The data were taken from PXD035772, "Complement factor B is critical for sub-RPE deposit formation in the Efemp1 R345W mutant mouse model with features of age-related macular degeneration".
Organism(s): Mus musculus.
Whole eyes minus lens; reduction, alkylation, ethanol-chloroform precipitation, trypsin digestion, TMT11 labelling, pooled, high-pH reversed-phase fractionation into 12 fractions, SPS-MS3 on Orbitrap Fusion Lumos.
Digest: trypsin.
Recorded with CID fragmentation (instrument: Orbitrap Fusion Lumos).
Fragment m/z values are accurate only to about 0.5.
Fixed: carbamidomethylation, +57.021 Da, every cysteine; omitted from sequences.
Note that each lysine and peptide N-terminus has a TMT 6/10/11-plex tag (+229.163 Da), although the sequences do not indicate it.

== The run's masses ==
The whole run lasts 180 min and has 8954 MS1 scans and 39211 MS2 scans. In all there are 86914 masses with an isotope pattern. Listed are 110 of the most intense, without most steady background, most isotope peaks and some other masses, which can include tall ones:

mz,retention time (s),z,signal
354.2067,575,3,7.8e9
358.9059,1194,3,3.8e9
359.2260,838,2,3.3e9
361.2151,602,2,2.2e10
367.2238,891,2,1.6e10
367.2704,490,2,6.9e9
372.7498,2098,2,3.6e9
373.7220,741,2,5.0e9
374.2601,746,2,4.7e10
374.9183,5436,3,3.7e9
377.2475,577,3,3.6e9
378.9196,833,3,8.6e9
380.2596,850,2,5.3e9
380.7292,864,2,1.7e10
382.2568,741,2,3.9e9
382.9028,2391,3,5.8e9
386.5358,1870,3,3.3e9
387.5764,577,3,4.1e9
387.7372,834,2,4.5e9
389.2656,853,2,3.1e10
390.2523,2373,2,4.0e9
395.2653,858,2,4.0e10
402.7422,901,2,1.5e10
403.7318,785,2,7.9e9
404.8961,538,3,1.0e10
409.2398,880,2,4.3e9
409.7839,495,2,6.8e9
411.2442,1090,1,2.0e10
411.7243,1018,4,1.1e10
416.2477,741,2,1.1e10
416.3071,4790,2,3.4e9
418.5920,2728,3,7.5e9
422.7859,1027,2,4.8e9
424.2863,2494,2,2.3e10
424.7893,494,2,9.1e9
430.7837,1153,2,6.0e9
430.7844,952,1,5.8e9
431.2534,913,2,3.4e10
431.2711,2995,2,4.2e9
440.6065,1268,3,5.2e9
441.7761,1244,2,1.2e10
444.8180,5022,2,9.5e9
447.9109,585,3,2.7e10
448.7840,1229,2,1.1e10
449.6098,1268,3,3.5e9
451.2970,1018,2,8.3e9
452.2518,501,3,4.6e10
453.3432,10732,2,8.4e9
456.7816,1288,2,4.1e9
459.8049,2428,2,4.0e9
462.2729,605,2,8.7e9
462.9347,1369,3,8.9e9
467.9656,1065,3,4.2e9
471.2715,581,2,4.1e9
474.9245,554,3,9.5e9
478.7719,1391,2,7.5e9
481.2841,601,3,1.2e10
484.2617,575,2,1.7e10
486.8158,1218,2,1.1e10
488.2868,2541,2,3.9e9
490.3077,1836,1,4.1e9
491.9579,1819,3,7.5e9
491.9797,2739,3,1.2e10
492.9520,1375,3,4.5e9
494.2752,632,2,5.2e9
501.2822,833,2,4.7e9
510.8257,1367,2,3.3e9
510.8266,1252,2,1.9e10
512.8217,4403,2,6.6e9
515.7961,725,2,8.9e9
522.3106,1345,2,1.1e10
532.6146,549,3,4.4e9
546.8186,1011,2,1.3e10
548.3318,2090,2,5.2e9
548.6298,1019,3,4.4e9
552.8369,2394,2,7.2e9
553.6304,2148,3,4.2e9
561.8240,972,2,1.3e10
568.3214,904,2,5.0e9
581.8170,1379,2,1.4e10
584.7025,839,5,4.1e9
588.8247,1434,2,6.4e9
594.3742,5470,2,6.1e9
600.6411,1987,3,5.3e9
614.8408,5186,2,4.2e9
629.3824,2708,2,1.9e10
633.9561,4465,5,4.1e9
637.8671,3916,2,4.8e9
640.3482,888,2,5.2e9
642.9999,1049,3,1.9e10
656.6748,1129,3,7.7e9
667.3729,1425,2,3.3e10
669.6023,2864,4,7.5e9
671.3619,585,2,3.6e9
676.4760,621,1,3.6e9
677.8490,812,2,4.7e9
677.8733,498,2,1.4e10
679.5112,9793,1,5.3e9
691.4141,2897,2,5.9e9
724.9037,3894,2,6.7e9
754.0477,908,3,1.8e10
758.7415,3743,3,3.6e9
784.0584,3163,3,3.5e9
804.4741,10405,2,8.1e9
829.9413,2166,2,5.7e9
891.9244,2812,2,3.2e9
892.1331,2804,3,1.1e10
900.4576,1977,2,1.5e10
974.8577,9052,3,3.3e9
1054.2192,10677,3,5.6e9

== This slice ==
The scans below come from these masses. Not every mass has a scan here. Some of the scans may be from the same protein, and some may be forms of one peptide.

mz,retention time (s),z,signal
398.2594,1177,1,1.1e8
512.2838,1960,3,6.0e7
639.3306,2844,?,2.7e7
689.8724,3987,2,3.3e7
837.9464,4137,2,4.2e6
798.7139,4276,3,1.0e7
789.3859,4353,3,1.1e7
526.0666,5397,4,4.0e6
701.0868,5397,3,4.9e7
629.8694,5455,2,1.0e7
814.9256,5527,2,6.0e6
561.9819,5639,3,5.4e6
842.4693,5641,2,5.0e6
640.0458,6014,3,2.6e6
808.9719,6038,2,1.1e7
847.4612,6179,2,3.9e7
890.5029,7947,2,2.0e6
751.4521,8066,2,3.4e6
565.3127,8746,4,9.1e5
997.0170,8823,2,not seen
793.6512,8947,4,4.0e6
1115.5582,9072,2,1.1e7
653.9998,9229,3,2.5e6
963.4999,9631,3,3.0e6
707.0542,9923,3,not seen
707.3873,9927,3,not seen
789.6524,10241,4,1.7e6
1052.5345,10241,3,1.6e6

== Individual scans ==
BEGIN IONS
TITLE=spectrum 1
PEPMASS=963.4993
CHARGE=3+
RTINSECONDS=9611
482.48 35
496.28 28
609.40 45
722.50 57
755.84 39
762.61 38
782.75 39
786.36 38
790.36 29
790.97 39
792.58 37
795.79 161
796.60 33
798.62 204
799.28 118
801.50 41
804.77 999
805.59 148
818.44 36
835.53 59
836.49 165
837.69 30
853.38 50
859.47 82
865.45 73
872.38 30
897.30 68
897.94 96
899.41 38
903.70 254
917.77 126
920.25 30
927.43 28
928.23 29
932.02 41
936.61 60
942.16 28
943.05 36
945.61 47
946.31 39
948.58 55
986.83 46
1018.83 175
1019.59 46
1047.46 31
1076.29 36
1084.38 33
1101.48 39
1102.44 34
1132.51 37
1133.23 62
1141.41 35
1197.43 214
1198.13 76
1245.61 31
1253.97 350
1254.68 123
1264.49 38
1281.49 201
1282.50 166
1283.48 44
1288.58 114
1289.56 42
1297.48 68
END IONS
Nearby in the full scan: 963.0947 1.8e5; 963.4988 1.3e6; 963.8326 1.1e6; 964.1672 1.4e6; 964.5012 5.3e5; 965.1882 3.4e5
Assigned peaks:
- y8, 853.38
- y12, 1281.49
- b3 +EHI, 609.40
- b4 +I, 722.50
- b5 +I, 835.53
- b9(2+), 804.77
- b11(2+) +PE, 917.77
- b17(3+), 798.62
- b18(2+) +I, 1253.97
- b6-H2O, 945.61
- b18(3+) or y8-NH3, 836.49
- b17(2+) or y19(2+), 1197.43
- b19-H2O(2+) or b19-NH3(2+), 1288.58
- y12 13C, 1282.50
Candidate: EHIIIQWTKPESDGGNEISNY - very high

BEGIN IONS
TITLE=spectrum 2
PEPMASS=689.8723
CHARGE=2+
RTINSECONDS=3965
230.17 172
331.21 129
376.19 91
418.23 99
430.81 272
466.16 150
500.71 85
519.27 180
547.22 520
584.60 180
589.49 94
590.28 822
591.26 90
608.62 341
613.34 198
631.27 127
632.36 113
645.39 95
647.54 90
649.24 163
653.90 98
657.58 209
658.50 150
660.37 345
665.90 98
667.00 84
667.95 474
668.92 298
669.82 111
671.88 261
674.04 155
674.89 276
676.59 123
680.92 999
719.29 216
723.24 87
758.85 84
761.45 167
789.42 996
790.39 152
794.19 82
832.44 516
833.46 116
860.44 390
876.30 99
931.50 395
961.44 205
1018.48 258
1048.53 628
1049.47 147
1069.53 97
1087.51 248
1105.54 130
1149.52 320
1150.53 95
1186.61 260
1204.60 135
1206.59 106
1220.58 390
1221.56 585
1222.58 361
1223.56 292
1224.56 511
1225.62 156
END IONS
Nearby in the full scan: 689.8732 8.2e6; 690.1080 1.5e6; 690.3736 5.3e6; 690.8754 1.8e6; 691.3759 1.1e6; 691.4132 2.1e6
Assigned peaks:
- y6, 590.28
- y7 +E, 719.29
- y8 +L, 832.44
- y9 +E, 961.44
- y10 +S, 1048.53
- b1 +T, 331.21
- b2 +S, 418.23
- b3 +E, 547.22
- b4 +L, 660.37
- b5 +E, 789.42
- b6 +A, 860.44
- b7 +A, 931.50
- b8 +S, 1018.48
- b9 +S, 1105.54
- b10 +V, 1204.60
- b9-H2O, 1087.51
- b10-H2O, 1186.61
- a5, 761.45
- y5 or a3, 519.27
- prec-H2O(2+), 680.92
- y6 13C, 591.26
- b5 13C, 790.39
- y8 13C, 833.46
- y10 13C, 1049.47
Candidate: TSELEAASSVR - very high

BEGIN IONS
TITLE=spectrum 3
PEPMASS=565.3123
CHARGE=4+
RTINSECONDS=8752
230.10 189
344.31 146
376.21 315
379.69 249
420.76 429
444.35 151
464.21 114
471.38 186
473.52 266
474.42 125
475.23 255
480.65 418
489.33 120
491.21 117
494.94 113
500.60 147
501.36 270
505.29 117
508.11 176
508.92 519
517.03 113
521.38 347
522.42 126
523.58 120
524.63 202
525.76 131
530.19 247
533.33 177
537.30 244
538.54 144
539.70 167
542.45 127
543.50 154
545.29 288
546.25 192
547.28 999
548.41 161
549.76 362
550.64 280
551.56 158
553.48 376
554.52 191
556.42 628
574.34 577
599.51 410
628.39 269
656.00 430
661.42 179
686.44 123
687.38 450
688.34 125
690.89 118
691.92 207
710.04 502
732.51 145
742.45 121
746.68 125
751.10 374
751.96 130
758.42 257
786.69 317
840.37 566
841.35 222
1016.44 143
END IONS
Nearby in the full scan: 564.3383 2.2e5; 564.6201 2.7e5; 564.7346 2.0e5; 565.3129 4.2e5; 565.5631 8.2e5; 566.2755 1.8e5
Assigned peaks:
- y4, 376.21
- y5 +D, 491.21
- y8 +PDH, 840.37
- y8(2+), 420.76
- y9(2+) +K, 599.51
- y10(2+) +L, 656.00
- y11(2+) +W(+3.99), 751.10
- y12(2+) +A, 786.69
- b3 +SSA, 475.23
- b4 +V, 574.34
- b5 +L, 687.38
- b9(2+), 710.04
- y6 or b13(3+), 628.39
- b6 or b10(2+), 758.42
- b5 13C, 688.34
- y8 13C, 841.35
Candidate: SSAVLAW(+3.99)LKPDHDGGSR - high

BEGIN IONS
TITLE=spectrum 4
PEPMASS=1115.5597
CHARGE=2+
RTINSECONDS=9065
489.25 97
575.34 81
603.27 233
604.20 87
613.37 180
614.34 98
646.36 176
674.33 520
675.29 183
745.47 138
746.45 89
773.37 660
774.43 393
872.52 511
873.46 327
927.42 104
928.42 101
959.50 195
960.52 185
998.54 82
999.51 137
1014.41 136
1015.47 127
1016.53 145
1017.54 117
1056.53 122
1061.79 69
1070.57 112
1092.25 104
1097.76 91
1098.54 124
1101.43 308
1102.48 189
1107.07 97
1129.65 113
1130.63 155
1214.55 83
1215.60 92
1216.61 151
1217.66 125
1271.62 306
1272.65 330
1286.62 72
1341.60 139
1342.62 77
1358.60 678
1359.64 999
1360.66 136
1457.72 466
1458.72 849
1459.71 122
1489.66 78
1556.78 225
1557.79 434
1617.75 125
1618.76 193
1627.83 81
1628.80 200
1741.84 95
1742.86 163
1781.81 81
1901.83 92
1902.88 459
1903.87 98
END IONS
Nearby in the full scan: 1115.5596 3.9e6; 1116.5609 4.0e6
Assigned peaks:
- y4, 613.37
- y7 +GQE, 927.42
- y8 +S, 1014.41
- y9 +S, 1101.43
- y10 +L, 1214.55
- y11 +G, 1271.62
- y12 +S, 1358.60
- y13 +V, 1457.72
- y14 +V, 1556.78
- y15 +A, 1627.83
- y16 +N, 1741.84
- y17 +C, 1901.83
- b2 +VC, 489.25
- b3 +N, 603.27
- b4 +A, 674.33
- b5 +V, 773.37
- b6 +V, 872.52
- b7 +S, 959.50
- b8 +G, 1016.53
- b9 +L, 1129.65
- b10 +S, 1216.61
- b14, 1617.75
- y12-NH3, 1341.60
- b8-H2O, 998.54
- b8-NH3, 999.51
- b11-NH3, 1286.62
- a3, 575.34
- a4, 646.36
- a5, 745.47
- b3 13C, 604.20
- b4 13C, 675.29
- b5 13C, 774.43
- b6 13C, 873.46
- b8 13C, 1017.54
- y9 13C, 1102.48
- b10 13C, 1217.66
Candidate: VCNAVVSGLSSGQEYQFR - very high

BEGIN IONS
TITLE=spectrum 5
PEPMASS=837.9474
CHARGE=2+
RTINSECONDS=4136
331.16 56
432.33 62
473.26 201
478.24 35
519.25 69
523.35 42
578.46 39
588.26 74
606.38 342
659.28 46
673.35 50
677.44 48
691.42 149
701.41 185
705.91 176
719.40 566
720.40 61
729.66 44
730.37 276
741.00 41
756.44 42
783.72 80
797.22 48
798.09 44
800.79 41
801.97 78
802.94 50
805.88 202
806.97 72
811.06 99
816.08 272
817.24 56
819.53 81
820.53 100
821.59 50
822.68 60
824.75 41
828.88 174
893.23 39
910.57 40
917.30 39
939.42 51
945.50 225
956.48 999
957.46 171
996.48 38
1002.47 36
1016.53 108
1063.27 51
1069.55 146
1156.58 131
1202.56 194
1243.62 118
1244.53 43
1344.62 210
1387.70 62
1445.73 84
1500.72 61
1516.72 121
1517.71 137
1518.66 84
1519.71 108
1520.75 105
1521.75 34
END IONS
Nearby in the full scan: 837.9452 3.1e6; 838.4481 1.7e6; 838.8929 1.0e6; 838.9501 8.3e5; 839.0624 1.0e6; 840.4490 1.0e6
Assigned peaks:
- y4, 473.26
- y6 +GE, 659.28
- y7 +A, 730.37
- y9 +PE, 956.48
- y10 +I, 1069.55
- y11 +S, 1156.58
- y12 +S, 1243.62
- y13 +T, 1344.62
- b1 +T, 331.16
- b2 +T, 432.33
- b3 +S, 519.25
- b4 +S, 606.38
- b5 +I, 719.40
- b7 +PE, 945.50
- b8 +A, 1016.53
- b10 +GE, 1202.56
- b12 +GQ, 1387.70
- b13 +I, 1500.72
- y9-NH3, 939.42
- b4-H2O, 588.26
- b5-H2O, 701.41
- a4, 578.46
- a5, 691.42
- prec-H2O(2+), 828.88
- b5 13C, 720.40
- y9 13C, 957.46
- y12 13C, 1244.53
Candidate: TTSSIPEAGEGQIR - very high

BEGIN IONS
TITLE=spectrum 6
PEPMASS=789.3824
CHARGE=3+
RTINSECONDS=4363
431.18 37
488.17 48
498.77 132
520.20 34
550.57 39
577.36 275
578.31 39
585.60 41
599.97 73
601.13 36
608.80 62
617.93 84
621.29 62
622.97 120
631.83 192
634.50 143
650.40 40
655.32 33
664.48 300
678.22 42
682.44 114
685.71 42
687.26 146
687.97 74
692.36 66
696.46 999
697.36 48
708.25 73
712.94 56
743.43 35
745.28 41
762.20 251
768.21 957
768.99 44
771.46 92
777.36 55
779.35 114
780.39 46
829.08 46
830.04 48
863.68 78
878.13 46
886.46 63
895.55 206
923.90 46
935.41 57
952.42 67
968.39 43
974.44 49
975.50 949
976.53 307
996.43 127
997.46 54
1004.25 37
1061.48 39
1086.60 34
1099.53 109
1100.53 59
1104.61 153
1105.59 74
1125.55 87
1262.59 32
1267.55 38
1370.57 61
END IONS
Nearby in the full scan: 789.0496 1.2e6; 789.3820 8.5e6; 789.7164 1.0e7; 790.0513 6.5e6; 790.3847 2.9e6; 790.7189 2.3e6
Assigned peaks:
- y4, 577.36
- y5 +D, 692.36
- y8 +PVS, 975.50
- y9 +E, 1104.61
- y10(2+) +H, 621.29
- y13(2+) +VQW(+3.99), 830.04
- b4, 708.25
- b6 +VQ, 935.41
- b7 +W(+3.99), 1125.55
- b8 +H, 1262.59
- b8(2+), 631.83
- b9(2+) +E, 696.46
- b13(2+), 895.55
- b14(2+) +G, 923.90
- b15(2+) +G, 952.42
- b16(2+) +S, 996.43
- y9-H2O, 1086.60
- y12-H2O(2+), 771.46
- b8-H2O(2+), 622.97
- b9-H2O(2+), 687.26
- y6 or a5, 779.35
- y4 13C, 578.31
- y8 13C, 976.53
- y9 13C, 1105.59
Candidate: DSM(+15.99)EVQW(+3.99)HEPVSDGGSK - high

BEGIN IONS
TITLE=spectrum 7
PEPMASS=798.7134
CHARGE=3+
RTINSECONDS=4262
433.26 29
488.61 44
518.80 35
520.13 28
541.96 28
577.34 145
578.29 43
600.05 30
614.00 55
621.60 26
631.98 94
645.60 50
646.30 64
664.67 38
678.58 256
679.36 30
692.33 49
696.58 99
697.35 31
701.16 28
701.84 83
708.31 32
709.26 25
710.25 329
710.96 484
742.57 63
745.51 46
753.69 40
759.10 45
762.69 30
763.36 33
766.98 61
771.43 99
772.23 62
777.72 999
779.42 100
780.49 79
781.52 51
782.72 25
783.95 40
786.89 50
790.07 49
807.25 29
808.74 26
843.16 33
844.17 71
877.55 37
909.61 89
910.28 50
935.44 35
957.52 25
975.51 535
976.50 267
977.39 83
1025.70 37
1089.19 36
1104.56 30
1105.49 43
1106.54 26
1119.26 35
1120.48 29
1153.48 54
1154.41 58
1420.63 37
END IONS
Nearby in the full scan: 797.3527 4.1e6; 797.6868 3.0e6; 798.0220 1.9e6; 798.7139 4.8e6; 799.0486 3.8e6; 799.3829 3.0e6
Relative to scan 6, the neutral mass is about 27.99 Da heavier. Recurring here: scan 6's b4, b6, y4, y5, y8 and y9. Moved by the same mass, divided by the ion's charge: that scan's b7 to 1153.48, b9(2+) to 710.25, b13(2+) to 909.61.
Assigned peaks:
- y4, 577.34
- y5 +D, 692.33
- y6 +S, 779.42
- y8 +PV, 975.51
- y9 +E, 1104.56
- y16(2+), 1025.70
- b4, 708.31
- b5 +V, 807.25
- b6 +Q, 935.44
- b7 +W(+31.99), 1153.48
- b9(2+) +HE, 710.25
- b13(2+), 909.61
- y4 13C, 578.29
- y8 13C, 976.50
Candidate: DSM(+15.99)EVQW(+31.99)HEPVSDGGSK - high

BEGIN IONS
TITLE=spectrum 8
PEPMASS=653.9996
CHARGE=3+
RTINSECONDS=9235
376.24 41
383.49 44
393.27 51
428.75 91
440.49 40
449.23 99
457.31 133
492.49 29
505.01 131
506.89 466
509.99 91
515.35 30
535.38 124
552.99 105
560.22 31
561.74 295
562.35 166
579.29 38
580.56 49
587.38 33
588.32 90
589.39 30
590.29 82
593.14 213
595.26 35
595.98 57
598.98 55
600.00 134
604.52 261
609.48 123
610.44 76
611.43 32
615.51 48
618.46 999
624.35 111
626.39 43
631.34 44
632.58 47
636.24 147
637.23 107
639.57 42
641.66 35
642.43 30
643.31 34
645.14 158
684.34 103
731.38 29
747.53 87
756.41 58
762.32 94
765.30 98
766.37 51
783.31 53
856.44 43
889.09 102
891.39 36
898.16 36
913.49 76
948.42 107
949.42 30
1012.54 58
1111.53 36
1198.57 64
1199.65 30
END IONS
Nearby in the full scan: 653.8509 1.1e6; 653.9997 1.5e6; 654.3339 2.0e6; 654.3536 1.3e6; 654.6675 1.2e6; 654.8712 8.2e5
Assigned peaks:
- y4, 449.23
- y7 +PSE, 762.32
- y8 +E, 891.39
- y9 +G, 948.42
- b7, 856.44
- b7(2+), 428.75
- b8 +G, 913.49
- b8(2+), 457.31
- b9 +V, 1012.54
- b9(2+), 506.89
- b10(2+) +G, 535.38
- b11 +E, 1198.57
- b11(2+), 600.00
- b14(2+) +PSE, 756.41
- b17(2+) +PSV, 898.16
- y5-H2O, 560.22
- b14-H2O(2+), 747.53
- b17-H2O(2+), 889.09
- y9 13C, 949.42
- b11 13C, 1199.65
Candidate: VAAENAAGVGEPSEPSVF - high

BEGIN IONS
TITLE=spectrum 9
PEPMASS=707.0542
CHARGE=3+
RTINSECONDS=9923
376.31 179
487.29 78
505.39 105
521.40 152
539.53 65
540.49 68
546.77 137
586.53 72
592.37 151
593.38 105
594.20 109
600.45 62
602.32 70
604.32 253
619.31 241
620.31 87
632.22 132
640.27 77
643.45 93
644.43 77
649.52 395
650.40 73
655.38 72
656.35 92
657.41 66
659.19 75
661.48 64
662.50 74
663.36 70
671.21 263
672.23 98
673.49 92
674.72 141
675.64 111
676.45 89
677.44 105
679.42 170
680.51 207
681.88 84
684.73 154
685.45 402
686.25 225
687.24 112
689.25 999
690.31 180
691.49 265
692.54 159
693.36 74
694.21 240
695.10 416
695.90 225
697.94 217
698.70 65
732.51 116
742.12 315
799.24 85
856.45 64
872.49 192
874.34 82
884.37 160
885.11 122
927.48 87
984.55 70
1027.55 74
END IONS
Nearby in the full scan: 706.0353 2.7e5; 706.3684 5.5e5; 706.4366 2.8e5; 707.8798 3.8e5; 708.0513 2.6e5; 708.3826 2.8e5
Assigned peaks:
- y1 +K, 376.31
- y2 +E, 505.39
- y3 +N, 619.31
- y4 +L, 732.51
- y9(2+), 632.22
- y10(2+) +L, 689.25
- b6, 856.45
- b7 +Q, 984.55
- b8(2+) +G, 521.40
- b14(2+), 872.49
- y2-H2O, 487.29
- y3-NH3, 602.32
- b11-H2O(2+), 685.45
- b12-H2O(2+), 742.12
- y3 13C, 620.31
Candidate: TPLSDLQGMNTLNEK - very high

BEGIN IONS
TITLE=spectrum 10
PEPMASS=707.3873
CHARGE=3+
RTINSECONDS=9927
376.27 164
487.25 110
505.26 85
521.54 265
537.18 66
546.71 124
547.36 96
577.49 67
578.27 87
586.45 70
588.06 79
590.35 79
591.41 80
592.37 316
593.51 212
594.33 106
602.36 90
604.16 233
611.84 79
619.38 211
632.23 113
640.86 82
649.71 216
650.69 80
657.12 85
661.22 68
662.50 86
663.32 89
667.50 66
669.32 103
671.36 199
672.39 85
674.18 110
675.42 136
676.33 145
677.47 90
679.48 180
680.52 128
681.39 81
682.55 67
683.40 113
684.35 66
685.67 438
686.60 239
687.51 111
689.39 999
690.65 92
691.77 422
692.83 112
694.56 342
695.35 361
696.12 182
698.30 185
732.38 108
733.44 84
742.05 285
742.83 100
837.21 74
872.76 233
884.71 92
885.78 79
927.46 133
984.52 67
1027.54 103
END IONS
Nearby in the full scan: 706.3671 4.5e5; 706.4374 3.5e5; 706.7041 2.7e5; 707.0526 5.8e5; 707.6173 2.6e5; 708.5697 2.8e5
Assigned peaks:
- y1 +K, 376.27
- y2 +E, 505.26
- y3 +N, 619.38
- y4 +L, 732.38
- b7, 984.52
- b8(2+) +G, 521.54
- b11(2+) +MNT, 694.56
- b14(2+) +LNE, 872.76
- y3-NH3, 602.36
- b11-H2O(2+), 685.67
Candidate: TPLSDLQGMNTLNEK isolated at M+1 - high

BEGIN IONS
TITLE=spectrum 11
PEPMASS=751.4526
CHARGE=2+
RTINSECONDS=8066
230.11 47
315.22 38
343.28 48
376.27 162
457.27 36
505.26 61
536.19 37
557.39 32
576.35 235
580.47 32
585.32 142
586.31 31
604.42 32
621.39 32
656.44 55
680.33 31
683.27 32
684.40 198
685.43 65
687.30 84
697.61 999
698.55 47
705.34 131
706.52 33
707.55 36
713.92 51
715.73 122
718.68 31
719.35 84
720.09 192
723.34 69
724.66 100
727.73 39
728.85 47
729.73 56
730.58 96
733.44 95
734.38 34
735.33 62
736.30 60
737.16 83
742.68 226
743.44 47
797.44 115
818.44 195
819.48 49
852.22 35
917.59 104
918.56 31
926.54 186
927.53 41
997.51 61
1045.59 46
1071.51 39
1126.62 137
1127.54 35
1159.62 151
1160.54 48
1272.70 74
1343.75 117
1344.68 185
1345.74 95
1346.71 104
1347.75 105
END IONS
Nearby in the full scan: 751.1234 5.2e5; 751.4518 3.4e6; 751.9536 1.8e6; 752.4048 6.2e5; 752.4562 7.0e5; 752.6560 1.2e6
Assigned peaks:
- y1 +K, 376.27
- y2 +E, 505.26
- y3 +A, 576.35
- y4 +E, 705.34
- y5 +L, 818.44
- y6 +V, 917.59
- y7 +Q, 1045.59
- y8 +N, 1159.62
- y8(2+), 580.47
- b1 +L, 343.28
- b2 +N, 457.27
- b3 +Q, 585.32
- b4 +V, 684.40
- b5 +L, 797.44
- b6 +E, 926.54
- b7 +A, 997.51
- b8 +E, 1126.62
- y4-H2O, 687.30
- a1, 315.22
- a3, 557.39
- a4, 656.44
- prec-H2O(2+), 742.68
- b3 13C, 586.31
- b4 13C, 685.43
- y4 13C, 706.52
- y5 13C, 819.48
- y6 13C, 918.56
- b6 13C, 927.53
- b8 13C, 1127.54
- y8 13C, 1160.54
Candidate: LNQVLEAEK - very high

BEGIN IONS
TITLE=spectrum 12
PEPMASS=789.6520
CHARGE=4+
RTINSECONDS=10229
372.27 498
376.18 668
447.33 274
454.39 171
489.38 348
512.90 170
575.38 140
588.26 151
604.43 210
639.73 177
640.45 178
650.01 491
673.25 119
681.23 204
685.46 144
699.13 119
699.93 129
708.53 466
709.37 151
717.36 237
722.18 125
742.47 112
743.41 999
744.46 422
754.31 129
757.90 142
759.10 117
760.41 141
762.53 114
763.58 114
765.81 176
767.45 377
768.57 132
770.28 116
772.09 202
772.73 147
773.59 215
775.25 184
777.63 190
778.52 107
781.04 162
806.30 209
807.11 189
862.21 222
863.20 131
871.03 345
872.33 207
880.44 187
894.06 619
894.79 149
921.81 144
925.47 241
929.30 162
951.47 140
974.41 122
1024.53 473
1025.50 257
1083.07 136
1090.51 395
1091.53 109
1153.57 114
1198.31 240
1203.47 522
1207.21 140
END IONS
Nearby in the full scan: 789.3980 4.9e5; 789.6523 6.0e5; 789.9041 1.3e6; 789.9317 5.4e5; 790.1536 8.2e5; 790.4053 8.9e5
Assigned peaks:
- y1 +K, 376.18
- y2 +A, 447.33
- y3 +Q, 575.38
- y5 +PA, 743.41
- y5(2+), 372.27
- y6 +E, 872.33
- y11(2+), 708.53
- y15(2+), 894.06
- b4, 767.45
- b6 +SA, 925.47
- b7 +V, 1024.53
- b9(2+) +NC, 650.01
- b13(2+), 806.30
- b14(2+) +E, 871.03
- b20(2+), 1207.21
- b18-H2O(2+), 1083.07
- y5 13C, 744.46
- b4 13C, 768.57
- b7 13C, 1025.50
Candidate: YFQVSAVNCAGQGEPITMTEPAQAK - very high

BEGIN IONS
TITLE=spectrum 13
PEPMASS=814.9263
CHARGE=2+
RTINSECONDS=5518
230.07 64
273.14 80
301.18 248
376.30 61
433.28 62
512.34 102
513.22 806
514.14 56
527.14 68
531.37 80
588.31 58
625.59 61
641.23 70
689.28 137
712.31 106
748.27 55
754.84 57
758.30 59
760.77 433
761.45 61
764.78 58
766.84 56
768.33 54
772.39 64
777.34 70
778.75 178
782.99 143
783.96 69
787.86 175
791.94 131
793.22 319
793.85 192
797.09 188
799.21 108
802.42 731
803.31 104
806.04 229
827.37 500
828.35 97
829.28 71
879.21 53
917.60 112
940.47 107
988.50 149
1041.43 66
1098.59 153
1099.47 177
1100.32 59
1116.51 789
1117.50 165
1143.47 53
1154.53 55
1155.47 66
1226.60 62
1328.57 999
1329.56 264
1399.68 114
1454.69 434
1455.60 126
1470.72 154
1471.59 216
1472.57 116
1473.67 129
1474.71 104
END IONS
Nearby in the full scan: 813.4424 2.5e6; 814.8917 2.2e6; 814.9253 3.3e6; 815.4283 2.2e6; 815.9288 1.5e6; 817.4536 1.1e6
Assigned peaks:
- y5, 531.37
- y6 +G, 588.31
- y7 +T, 689.28
- y8 +L, 802.42
- y9 +D, 917.60
- y10 +A, 988.50
- y11 +Q, 1116.51
- y13 +PD, 1328.57
- b1 +A, 301.18
- b3 +PD, 513.22
- b4 +Q, 641.23
- b5 +A, 712.31
- b6 +D, 827.37
- b7 +L, 940.47
- b8 +T, 1041.43
- b9 +G, 1098.59
- b10 +G, 1155.47
- b11 +A, 1226.60
- b13 +LD, 1454.69
- y11-NH3, 1099.47
- a1, 273.14
- prec-H2O(2+), 806.04
- y8 13C, 803.31
- b6 13C, 828.35
- y11-NH3 13C, 1100.32
- y11 13C, 1117.50
- y13 13C, 1329.56
- b13 13C, 1455.60
Candidate: APDQADLTGGALDR - very high

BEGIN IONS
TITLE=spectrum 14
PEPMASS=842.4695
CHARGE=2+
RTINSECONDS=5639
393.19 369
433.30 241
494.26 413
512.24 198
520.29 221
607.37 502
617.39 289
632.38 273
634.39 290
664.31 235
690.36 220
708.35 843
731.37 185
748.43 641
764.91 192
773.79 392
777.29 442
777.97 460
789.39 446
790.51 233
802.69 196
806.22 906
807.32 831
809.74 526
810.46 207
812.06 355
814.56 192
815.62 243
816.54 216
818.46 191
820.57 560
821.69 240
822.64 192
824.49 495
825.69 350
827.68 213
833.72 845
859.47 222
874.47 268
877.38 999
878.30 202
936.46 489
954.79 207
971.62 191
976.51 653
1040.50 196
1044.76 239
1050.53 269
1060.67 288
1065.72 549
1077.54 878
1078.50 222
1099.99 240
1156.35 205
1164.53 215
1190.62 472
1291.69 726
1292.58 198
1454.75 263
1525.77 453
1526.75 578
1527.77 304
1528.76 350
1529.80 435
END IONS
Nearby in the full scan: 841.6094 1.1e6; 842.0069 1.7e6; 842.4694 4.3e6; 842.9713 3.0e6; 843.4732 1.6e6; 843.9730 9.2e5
Assigned peaks:
- y2 +GK, 433.30
- y3 +S, 520.29
- y4 +N, 634.39
- y5 +N, 748.43
- y6 +E, 877.38
- y7 +V, 976.51
- y8 +T, 1077.54
- y9 +L, 1190.62
- y10 +T, 1291.69
- b1 +Y, 393.19
- b2 +T, 494.26
- b3 +L, 607.37
- b4 +T, 708.35
- b6 +VE, 936.46
- b7 +N, 1050.53
- b8 +N, 1164.53
- y4-NH3, 617.39
- y5-NH3, 731.37
- y6-H2O, 859.47
- b4-H2O, 690.36
- prec-H2O(2+), 833.72
- y6 13C, 878.30
- y8 13C, 1078.50
- y10 13C, 1292.58
Candidate: YTLTVENNSGK - very high

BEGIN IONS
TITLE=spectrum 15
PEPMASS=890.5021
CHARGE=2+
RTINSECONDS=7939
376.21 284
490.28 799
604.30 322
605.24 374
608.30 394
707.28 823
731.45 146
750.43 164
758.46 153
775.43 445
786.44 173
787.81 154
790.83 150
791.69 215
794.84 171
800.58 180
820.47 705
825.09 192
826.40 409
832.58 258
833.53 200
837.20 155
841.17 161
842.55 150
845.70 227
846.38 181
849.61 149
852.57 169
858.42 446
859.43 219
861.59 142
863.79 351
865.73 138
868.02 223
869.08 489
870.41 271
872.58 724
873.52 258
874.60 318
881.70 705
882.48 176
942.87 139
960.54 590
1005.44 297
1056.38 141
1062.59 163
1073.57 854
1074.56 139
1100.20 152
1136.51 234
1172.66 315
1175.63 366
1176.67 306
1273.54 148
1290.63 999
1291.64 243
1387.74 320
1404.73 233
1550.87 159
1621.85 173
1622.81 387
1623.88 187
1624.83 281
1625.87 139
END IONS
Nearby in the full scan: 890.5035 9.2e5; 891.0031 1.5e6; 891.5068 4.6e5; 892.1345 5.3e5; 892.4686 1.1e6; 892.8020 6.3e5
Assigned peaks:
- y1 +K, 376.21
- y2 +N, 490.28
- y3 +D, 605.24
- y5 +GL, 775.43
- y7 +AN, 960.54
- y8 +L, 1073.57
- y9 +V, 1172.66
- y11 +SQ, 1387.74
- b3 +YSQ, 608.30
- b4 +V, 707.28
- b5 +L, 820.47
- b7 +AN, 1005.44
- b8 +G, 1062.59
- b9 +L, 1175.63
- b10 +D, 1290.63
- b11 +N, 1404.73
- y5-NH3, 758.46
- b10-NH3, 1273.54
- prec-H2O(2+), 881.70
- y8 13C, 1074.56
- b9 13C, 1176.67
- b10 13C, 1291.64
Candidate: YSQVLANGLDNK - very high

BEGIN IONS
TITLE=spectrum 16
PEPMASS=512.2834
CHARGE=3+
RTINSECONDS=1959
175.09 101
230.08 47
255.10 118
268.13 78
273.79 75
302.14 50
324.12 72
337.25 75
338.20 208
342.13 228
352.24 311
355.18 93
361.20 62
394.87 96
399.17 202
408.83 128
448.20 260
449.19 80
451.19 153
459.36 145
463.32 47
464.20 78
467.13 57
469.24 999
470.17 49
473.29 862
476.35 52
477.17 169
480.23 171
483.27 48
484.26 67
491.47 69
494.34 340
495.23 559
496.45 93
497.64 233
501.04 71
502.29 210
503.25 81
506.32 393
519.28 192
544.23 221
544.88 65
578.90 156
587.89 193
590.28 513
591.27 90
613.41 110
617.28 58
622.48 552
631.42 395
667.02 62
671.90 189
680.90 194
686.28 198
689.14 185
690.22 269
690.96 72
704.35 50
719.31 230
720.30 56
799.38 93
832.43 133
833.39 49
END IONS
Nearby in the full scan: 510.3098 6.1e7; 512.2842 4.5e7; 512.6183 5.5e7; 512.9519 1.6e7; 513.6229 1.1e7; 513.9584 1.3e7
Against scan 2, the neutral mass is about 156.10 Da heavier. Recurring here: that scan's y6, y7 and y8.
Assigned peaks:
- y1 +R, 175.09
- y3 +SV, 361.20
- y4 +S, 448.20
- y5 +A, 519.28
- y6 +A, 590.28
- y7 +E, 719.31
- y8 +L, 832.43
- b4(2+), 352.24
- b5(2+) +L, 408.83
- b6(2+) +E, 473.29
- b8(2+) +AA, 544.23
- b9(2+) +S, 587.89
- b10(2+) +S, 631.42
- b11(2+) +V, 680.90
- y5-NH3, 502.29
- b2-H2O, 469.24
- b4-NH3, 686.28
- b5-NH3, 799.38
- b9-H2O(2+), 578.90
- b10-H2O(2+), 622.48
- b11-H2O(2+), 671.90
- a2, 459.36
- prec-H2O(3+), 506.32
- y4 13C, 449.19
- y5-NH3 13C, 503.25
- y6 13C, 591.27
- y7 13C, 720.30
- y8 13C, 833.39
Candidate: RTSELEAASSVR - very high

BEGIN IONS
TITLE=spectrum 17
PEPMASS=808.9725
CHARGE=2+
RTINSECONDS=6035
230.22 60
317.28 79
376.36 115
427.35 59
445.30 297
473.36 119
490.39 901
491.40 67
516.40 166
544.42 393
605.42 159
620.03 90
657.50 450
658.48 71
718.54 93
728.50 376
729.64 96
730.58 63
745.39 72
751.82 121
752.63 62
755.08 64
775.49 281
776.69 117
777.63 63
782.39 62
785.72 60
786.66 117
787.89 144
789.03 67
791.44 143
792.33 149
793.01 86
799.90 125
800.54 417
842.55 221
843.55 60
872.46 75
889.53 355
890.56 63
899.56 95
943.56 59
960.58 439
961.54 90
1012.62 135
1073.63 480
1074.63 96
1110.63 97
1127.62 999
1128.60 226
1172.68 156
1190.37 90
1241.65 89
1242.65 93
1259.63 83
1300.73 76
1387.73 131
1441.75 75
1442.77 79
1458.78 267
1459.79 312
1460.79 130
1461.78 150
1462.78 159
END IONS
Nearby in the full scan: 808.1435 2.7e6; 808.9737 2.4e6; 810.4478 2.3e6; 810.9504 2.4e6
Relative to scan 15, the neutral mass is about 163.06 Da lighter. The peaks in common include that scan's y1, y2, y3, y5, y7, y8 and y9. Moved by the same mass: scan 15's b3 to 445.30 (b2 here), b4 to 544.42 (b3 here), b5 to 657.50 (b4 here), b7 to 842.55 (b6 here), b8 to 899.56 (b7 here).
Assigned peaks:
- y1 +K, 376.36
- y2 +N, 490.39
- y3 +D, 605.42
- y4 +L, 718.54
- y5 +G, 775.49
- y6 +N, 889.53
- y7 +A, 960.58
- y8 +L, 1073.63
- y9 +V, 1172.68
- y10 +Q, 1300.73
- b1 +S, 317.28
- b2 +Q, 445.30
- b3 +V, 544.42
- b4 +L, 657.50
- b5 +A, 728.50
- b6 +N, 842.55
- b7 +G, 899.56
- b8 +L, 1012.62
- b9 +D, 1127.62
- b10 +N, 1241.65
- y2-NH3, 473.36
- y6-NH3, 872.46
- y7-NH3, 943.56
- b2-H2O, 427.35
- b9-NH3, 1110.63
- a3, 516.40
- prec-H2O(2+), 799.90
- y2 13C, 491.40
- b4 13C, 658.48
- b5 13C, 729.64
- y5 13C, 776.69
- b6 13C, 843.55
- y6 13C, 890.56
- y7 13C, 961.54
- y8 13C, 1074.63
- b9 13C, 1128.60
Candidate: SQVLANGLDNK - very high

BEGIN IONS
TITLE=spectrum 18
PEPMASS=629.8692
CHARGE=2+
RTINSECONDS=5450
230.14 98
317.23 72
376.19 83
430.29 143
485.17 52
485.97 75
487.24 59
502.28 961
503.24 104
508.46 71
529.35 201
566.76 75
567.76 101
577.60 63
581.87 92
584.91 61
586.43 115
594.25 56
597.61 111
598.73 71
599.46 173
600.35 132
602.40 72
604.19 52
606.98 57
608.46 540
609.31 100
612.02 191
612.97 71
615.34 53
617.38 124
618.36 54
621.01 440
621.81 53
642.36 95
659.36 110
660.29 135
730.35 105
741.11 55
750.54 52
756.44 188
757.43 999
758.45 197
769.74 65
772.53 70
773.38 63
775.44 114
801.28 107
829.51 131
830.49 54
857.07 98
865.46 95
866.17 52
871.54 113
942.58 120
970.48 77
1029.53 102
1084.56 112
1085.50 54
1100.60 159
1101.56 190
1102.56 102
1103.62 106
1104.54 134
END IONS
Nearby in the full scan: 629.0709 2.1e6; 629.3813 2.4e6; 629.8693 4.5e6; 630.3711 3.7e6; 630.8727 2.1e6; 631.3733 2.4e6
Assigned peaks:
- y4, 502.28
- y5 +D, 617.38
- y6 +L, 730.35
- y7 +V, 829.51
- y8 +L, 942.58
- b1 +S, 317.23
- b2 +L, 430.29
- b3 +V, 529.35
- b4 +L, 642.36
- b5 +D, 757.43
- b6 +N, 871.54
- b7 +V, 970.48
- b8 +N, 1084.56
- y4-NH3, 485.17
- prec-H2O(2+), 621.01
- y4 13C, 503.24
- y5 13C, 618.36
- b5 13C, 758.45
- y7 13C, 830.49
- b8 13C, 1085.50
Candidate: SLVLDNVNR - very high

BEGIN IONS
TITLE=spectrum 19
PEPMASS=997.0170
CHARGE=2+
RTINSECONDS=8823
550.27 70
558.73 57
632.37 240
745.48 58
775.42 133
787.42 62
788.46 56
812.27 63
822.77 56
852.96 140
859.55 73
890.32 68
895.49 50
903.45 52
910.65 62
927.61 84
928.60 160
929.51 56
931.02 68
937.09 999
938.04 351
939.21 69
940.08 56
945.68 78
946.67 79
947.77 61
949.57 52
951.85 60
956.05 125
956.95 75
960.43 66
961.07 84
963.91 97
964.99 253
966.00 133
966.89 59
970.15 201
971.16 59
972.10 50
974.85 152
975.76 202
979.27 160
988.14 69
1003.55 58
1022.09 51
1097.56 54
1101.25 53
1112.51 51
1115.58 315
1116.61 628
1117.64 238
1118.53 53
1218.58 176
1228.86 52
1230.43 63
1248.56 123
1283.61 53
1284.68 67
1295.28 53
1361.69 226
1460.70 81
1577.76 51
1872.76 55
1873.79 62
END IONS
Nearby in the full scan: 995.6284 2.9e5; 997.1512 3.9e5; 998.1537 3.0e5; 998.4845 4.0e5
Assigned peaks:
- y7, 775.42
- y8 +D, 890.32
- y11 +TQE, 1248.56
- y12 +I, 1361.69
- y14 +TD, 1577.76
- b4, 632.37
- b5 +I, 745.48
- b9, 1218.58
- b11 +IE, 1460.70
- a7, 946.67
- prec-H2O(2+), 988.14
Candidate: SVTDITQEDIELASSR - high

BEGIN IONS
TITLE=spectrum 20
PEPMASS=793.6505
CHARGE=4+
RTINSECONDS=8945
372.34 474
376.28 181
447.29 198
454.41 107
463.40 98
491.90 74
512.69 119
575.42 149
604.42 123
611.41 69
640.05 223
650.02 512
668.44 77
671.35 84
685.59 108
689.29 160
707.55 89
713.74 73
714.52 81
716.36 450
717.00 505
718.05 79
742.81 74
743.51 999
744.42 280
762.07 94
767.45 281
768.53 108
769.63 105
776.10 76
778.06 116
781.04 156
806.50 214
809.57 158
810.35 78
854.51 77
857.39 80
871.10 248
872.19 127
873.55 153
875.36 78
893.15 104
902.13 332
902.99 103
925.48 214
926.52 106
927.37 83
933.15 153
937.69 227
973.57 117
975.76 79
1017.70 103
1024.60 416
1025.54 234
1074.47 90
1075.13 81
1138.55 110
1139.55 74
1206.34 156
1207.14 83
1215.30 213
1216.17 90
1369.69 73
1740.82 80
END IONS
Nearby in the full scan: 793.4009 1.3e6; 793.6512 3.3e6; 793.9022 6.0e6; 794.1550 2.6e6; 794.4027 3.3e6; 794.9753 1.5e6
Against scan 12, this peptide measures about 15.99 Da heavier. The peaks in common include that scan's b9(2+), b13(2+), b14(2+), y1, y2, y3, y5 and y5(2+). Shifted by that mass, divided by the ion's charge: scan 12's b20(2+) to 1215.30, y11(2+) to 716.36, y15(2+) to 902.13.
Assigned peaks:
- y1 +K, 376.28
- y2 +A, 447.29
- y3 +Q, 575.42
- y5 +PA, 743.51
- y5(2+), 372.34
- y7 +TE, 973.57
- y9(2+) +TM(+15.99), 611.41
- y11(2+) +PI, 716.36
- y12(2+) +E, 781.04
- y13(2+) +G, 809.57
- y14(2+) +Q, 873.55
- y15(2+) +G, 902.13
- y16(2+) +A, 937.69
- y18(2+) +NC, 1074.47
- b3 +YFQ, 668.44
- b4 +V, 767.45
- b6 +SA, 925.48
- b6(2+), 463.40
- b7 +V, 1024.60
- b8 +N, 1138.55
- b9(2+) +C, 650.02
- b10 +A, 1369.69
- b10(2+), 685.59
- b12(2+) +GQ, 778.06
- b13(2+) +G, 806.50
- b14 +E, 1740.82
- b14(2+), 871.10
- b20(2+), 1215.30
- y15-H2O(2+), 893.15
- b20-H2O(2+), 1206.34
- y17(2+) or b17-H2O(2+), 1017.70
- y5 13C, 744.42
- b4 13C, 768.53
- b6 13C, 926.52
- b7 13C, 1025.54
- b8 13C, 1139.55
Candidate: YFQVSAVNCAGQGEPITM(+15.99)TEPAQAK - moderate or YFQVSAVNCAGQGEP(+15.99)ITMTEPAQAK - very low

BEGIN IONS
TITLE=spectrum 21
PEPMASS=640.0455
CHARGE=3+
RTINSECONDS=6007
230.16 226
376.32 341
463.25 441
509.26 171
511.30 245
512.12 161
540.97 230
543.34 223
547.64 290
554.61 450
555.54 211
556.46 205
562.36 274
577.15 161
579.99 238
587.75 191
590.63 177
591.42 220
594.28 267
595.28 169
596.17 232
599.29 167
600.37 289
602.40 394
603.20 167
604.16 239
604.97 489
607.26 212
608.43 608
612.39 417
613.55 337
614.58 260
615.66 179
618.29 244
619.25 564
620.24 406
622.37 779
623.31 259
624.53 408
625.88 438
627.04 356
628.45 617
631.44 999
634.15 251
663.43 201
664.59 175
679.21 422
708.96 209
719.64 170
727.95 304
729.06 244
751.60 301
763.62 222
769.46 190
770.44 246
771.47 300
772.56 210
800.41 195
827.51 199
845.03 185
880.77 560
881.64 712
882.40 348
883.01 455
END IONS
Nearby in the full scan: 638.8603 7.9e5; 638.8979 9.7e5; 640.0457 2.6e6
Assigned peaks:
- y1 +K, 376.32
- y2 +S, 463.25
- y3 +V, 562.36
- y4 +T, 663.43
- b5(2+), 511.30
- b7(2+) +SF, 628.45
- b8(2+) +T, 679.21
- prec-H2O(3+), 634.15
Candidate: YKPSSSFTVSK - very high

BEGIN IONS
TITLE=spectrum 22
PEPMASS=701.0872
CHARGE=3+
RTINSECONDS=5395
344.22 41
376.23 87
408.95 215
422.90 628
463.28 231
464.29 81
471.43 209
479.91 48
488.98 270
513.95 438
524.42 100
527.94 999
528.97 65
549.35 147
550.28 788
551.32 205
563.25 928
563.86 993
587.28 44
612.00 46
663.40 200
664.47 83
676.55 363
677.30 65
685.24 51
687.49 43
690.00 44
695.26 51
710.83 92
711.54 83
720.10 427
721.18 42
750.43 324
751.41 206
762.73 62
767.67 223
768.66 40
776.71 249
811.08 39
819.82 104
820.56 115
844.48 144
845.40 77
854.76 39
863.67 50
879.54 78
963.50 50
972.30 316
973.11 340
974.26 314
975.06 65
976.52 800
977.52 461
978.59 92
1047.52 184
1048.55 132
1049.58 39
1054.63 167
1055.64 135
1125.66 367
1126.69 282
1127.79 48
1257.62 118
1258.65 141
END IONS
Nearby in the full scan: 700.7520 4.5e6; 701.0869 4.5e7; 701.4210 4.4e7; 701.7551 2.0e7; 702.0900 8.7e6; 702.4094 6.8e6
Assigned peaks:
- y1 +K, 376.23
- y2 +S, 463.28
- y3 +S, 550.28
- y4 +I, 663.40
- y5 +S, 750.43
- y6 +E, 879.54
- y7 +P, 976.52
- y7(2+), 488.98
- y8 +A, 1047.52
- y8(2+), 524.42
- y10 +PI, 1257.62
- b1 +K, 587.28
- b3 +QE, 844.48
- b3(2+), 422.90
- b4(2+) +P, 471.43
- b5 +I, 1054.63
- b5(2+), 527.94
- b6 +A, 1125.66
- b6(2+), 563.25
- b7(2+) +P, 612.00
- b8(2+) +E, 676.55
- b9(2+) +S, 720.10
- b10(2+) +I, 776.71
- b11(2+) +S, 819.82
- b12(2+) +S, 863.67
- y7-H2O(2+), 479.91
- b10-H2O(2+), 767.67
- b11-H2O(2+), 811.08
- a2, 687.49
- prec-H2O(3+), 695.26
- y2 13C, 464.29
- y3 13C, 551.32
- y4 13C, 664.47
- b3 13C, 845.40
- y7 13C, 977.52
- y8 13C, 1048.55
- b5 13C, 1055.64
- b6 13C, 1126.69
Candidate: KQEPIAPESISSK - very high

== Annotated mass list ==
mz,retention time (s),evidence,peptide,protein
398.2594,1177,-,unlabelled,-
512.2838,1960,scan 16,RTSELEAASSVR,Ttn
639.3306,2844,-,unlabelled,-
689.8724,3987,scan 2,TSELEAASSVR,Ttn
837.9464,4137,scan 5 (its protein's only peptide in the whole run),TTSSIPEAGEGQIR,Isca2 (rests on one peptide)
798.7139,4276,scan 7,DSM(+15.99)EVQW(+31.99)HEPVSDGGSK,Ttn
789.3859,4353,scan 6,DSM(+15.99)EVQW(+3.99)HEPVSDGGSK,Ttn
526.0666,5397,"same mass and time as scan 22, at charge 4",KQEPIAPESISSK,Ttn
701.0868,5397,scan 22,KQEPIAPESISSK,Ttn
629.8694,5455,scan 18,SLVLDNVNR,Ttn
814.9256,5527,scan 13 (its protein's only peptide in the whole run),APDQADLTGGALDR,Rhbdf1 (rests on one peptide)
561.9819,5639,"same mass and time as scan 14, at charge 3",YTLTVENNSGK,Ttn
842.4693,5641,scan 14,YTLTVENNSGK,Ttn
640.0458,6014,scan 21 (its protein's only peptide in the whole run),YKPSSSFTVSK,Crispld2 (rests on one peptide)
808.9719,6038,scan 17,SQVLANGLDNK,Rps18
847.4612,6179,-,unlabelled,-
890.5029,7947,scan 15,YSQVLANGLDNK,Rps18
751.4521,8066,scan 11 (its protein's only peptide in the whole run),LNQVLEAEK,Plekhd1 (rests on one peptide)
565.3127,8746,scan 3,SSAVLAW(+3.99)LKPDHDGGSR,Ttn
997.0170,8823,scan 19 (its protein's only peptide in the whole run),SVTDITQEDIELASSR,Erich1 (rests on one peptide)
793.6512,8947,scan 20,YFQVSAVNCAGQGEPITM(+15.99)TEPAQAK (site uncertain),Ttn
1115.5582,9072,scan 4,VCNAVVSGLSSGQEYQFR,Ttn
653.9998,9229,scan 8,VAAENAAGVGEPSEPSVF,Ttn
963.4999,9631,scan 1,EHIIIQWTKPESDGGNEISNY,Ttn
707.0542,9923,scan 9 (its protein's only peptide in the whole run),TPLSDLQGMNTLNEK,Myo9a (rests on one peptide)
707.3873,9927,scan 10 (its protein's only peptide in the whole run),TPLSDLQGMNTLNEK isolated at M+1,Myo9a (rests on one peptide)
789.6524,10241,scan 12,YFQVSAVNCAGQGEPITMTEPAQAK,Ttn
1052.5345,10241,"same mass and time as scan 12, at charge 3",YFQVSAVNCAGQGEPITMTEPAQAK,Ttn

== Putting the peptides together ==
- Scans 1, 2, 3, 4, 6, 7, 8, 12, 14, 16, 18, 20 and 22: 11 peptides of Titin (Ttn, A2ASS6). These scans cover residues 24144-24160, 24786-24794, 26056-26073, 26765-26782, 29028-29052, 30215-30225, 30349-30365, 31043-31063, 34290-34301 and 34628-34640 of its 35213 residues.
- Scans 15 and 17: 2 peptides of Small ribosomal subunit protein uS13 (Rps18, P62270). These scans cover residues 95-106 of its 152 residues.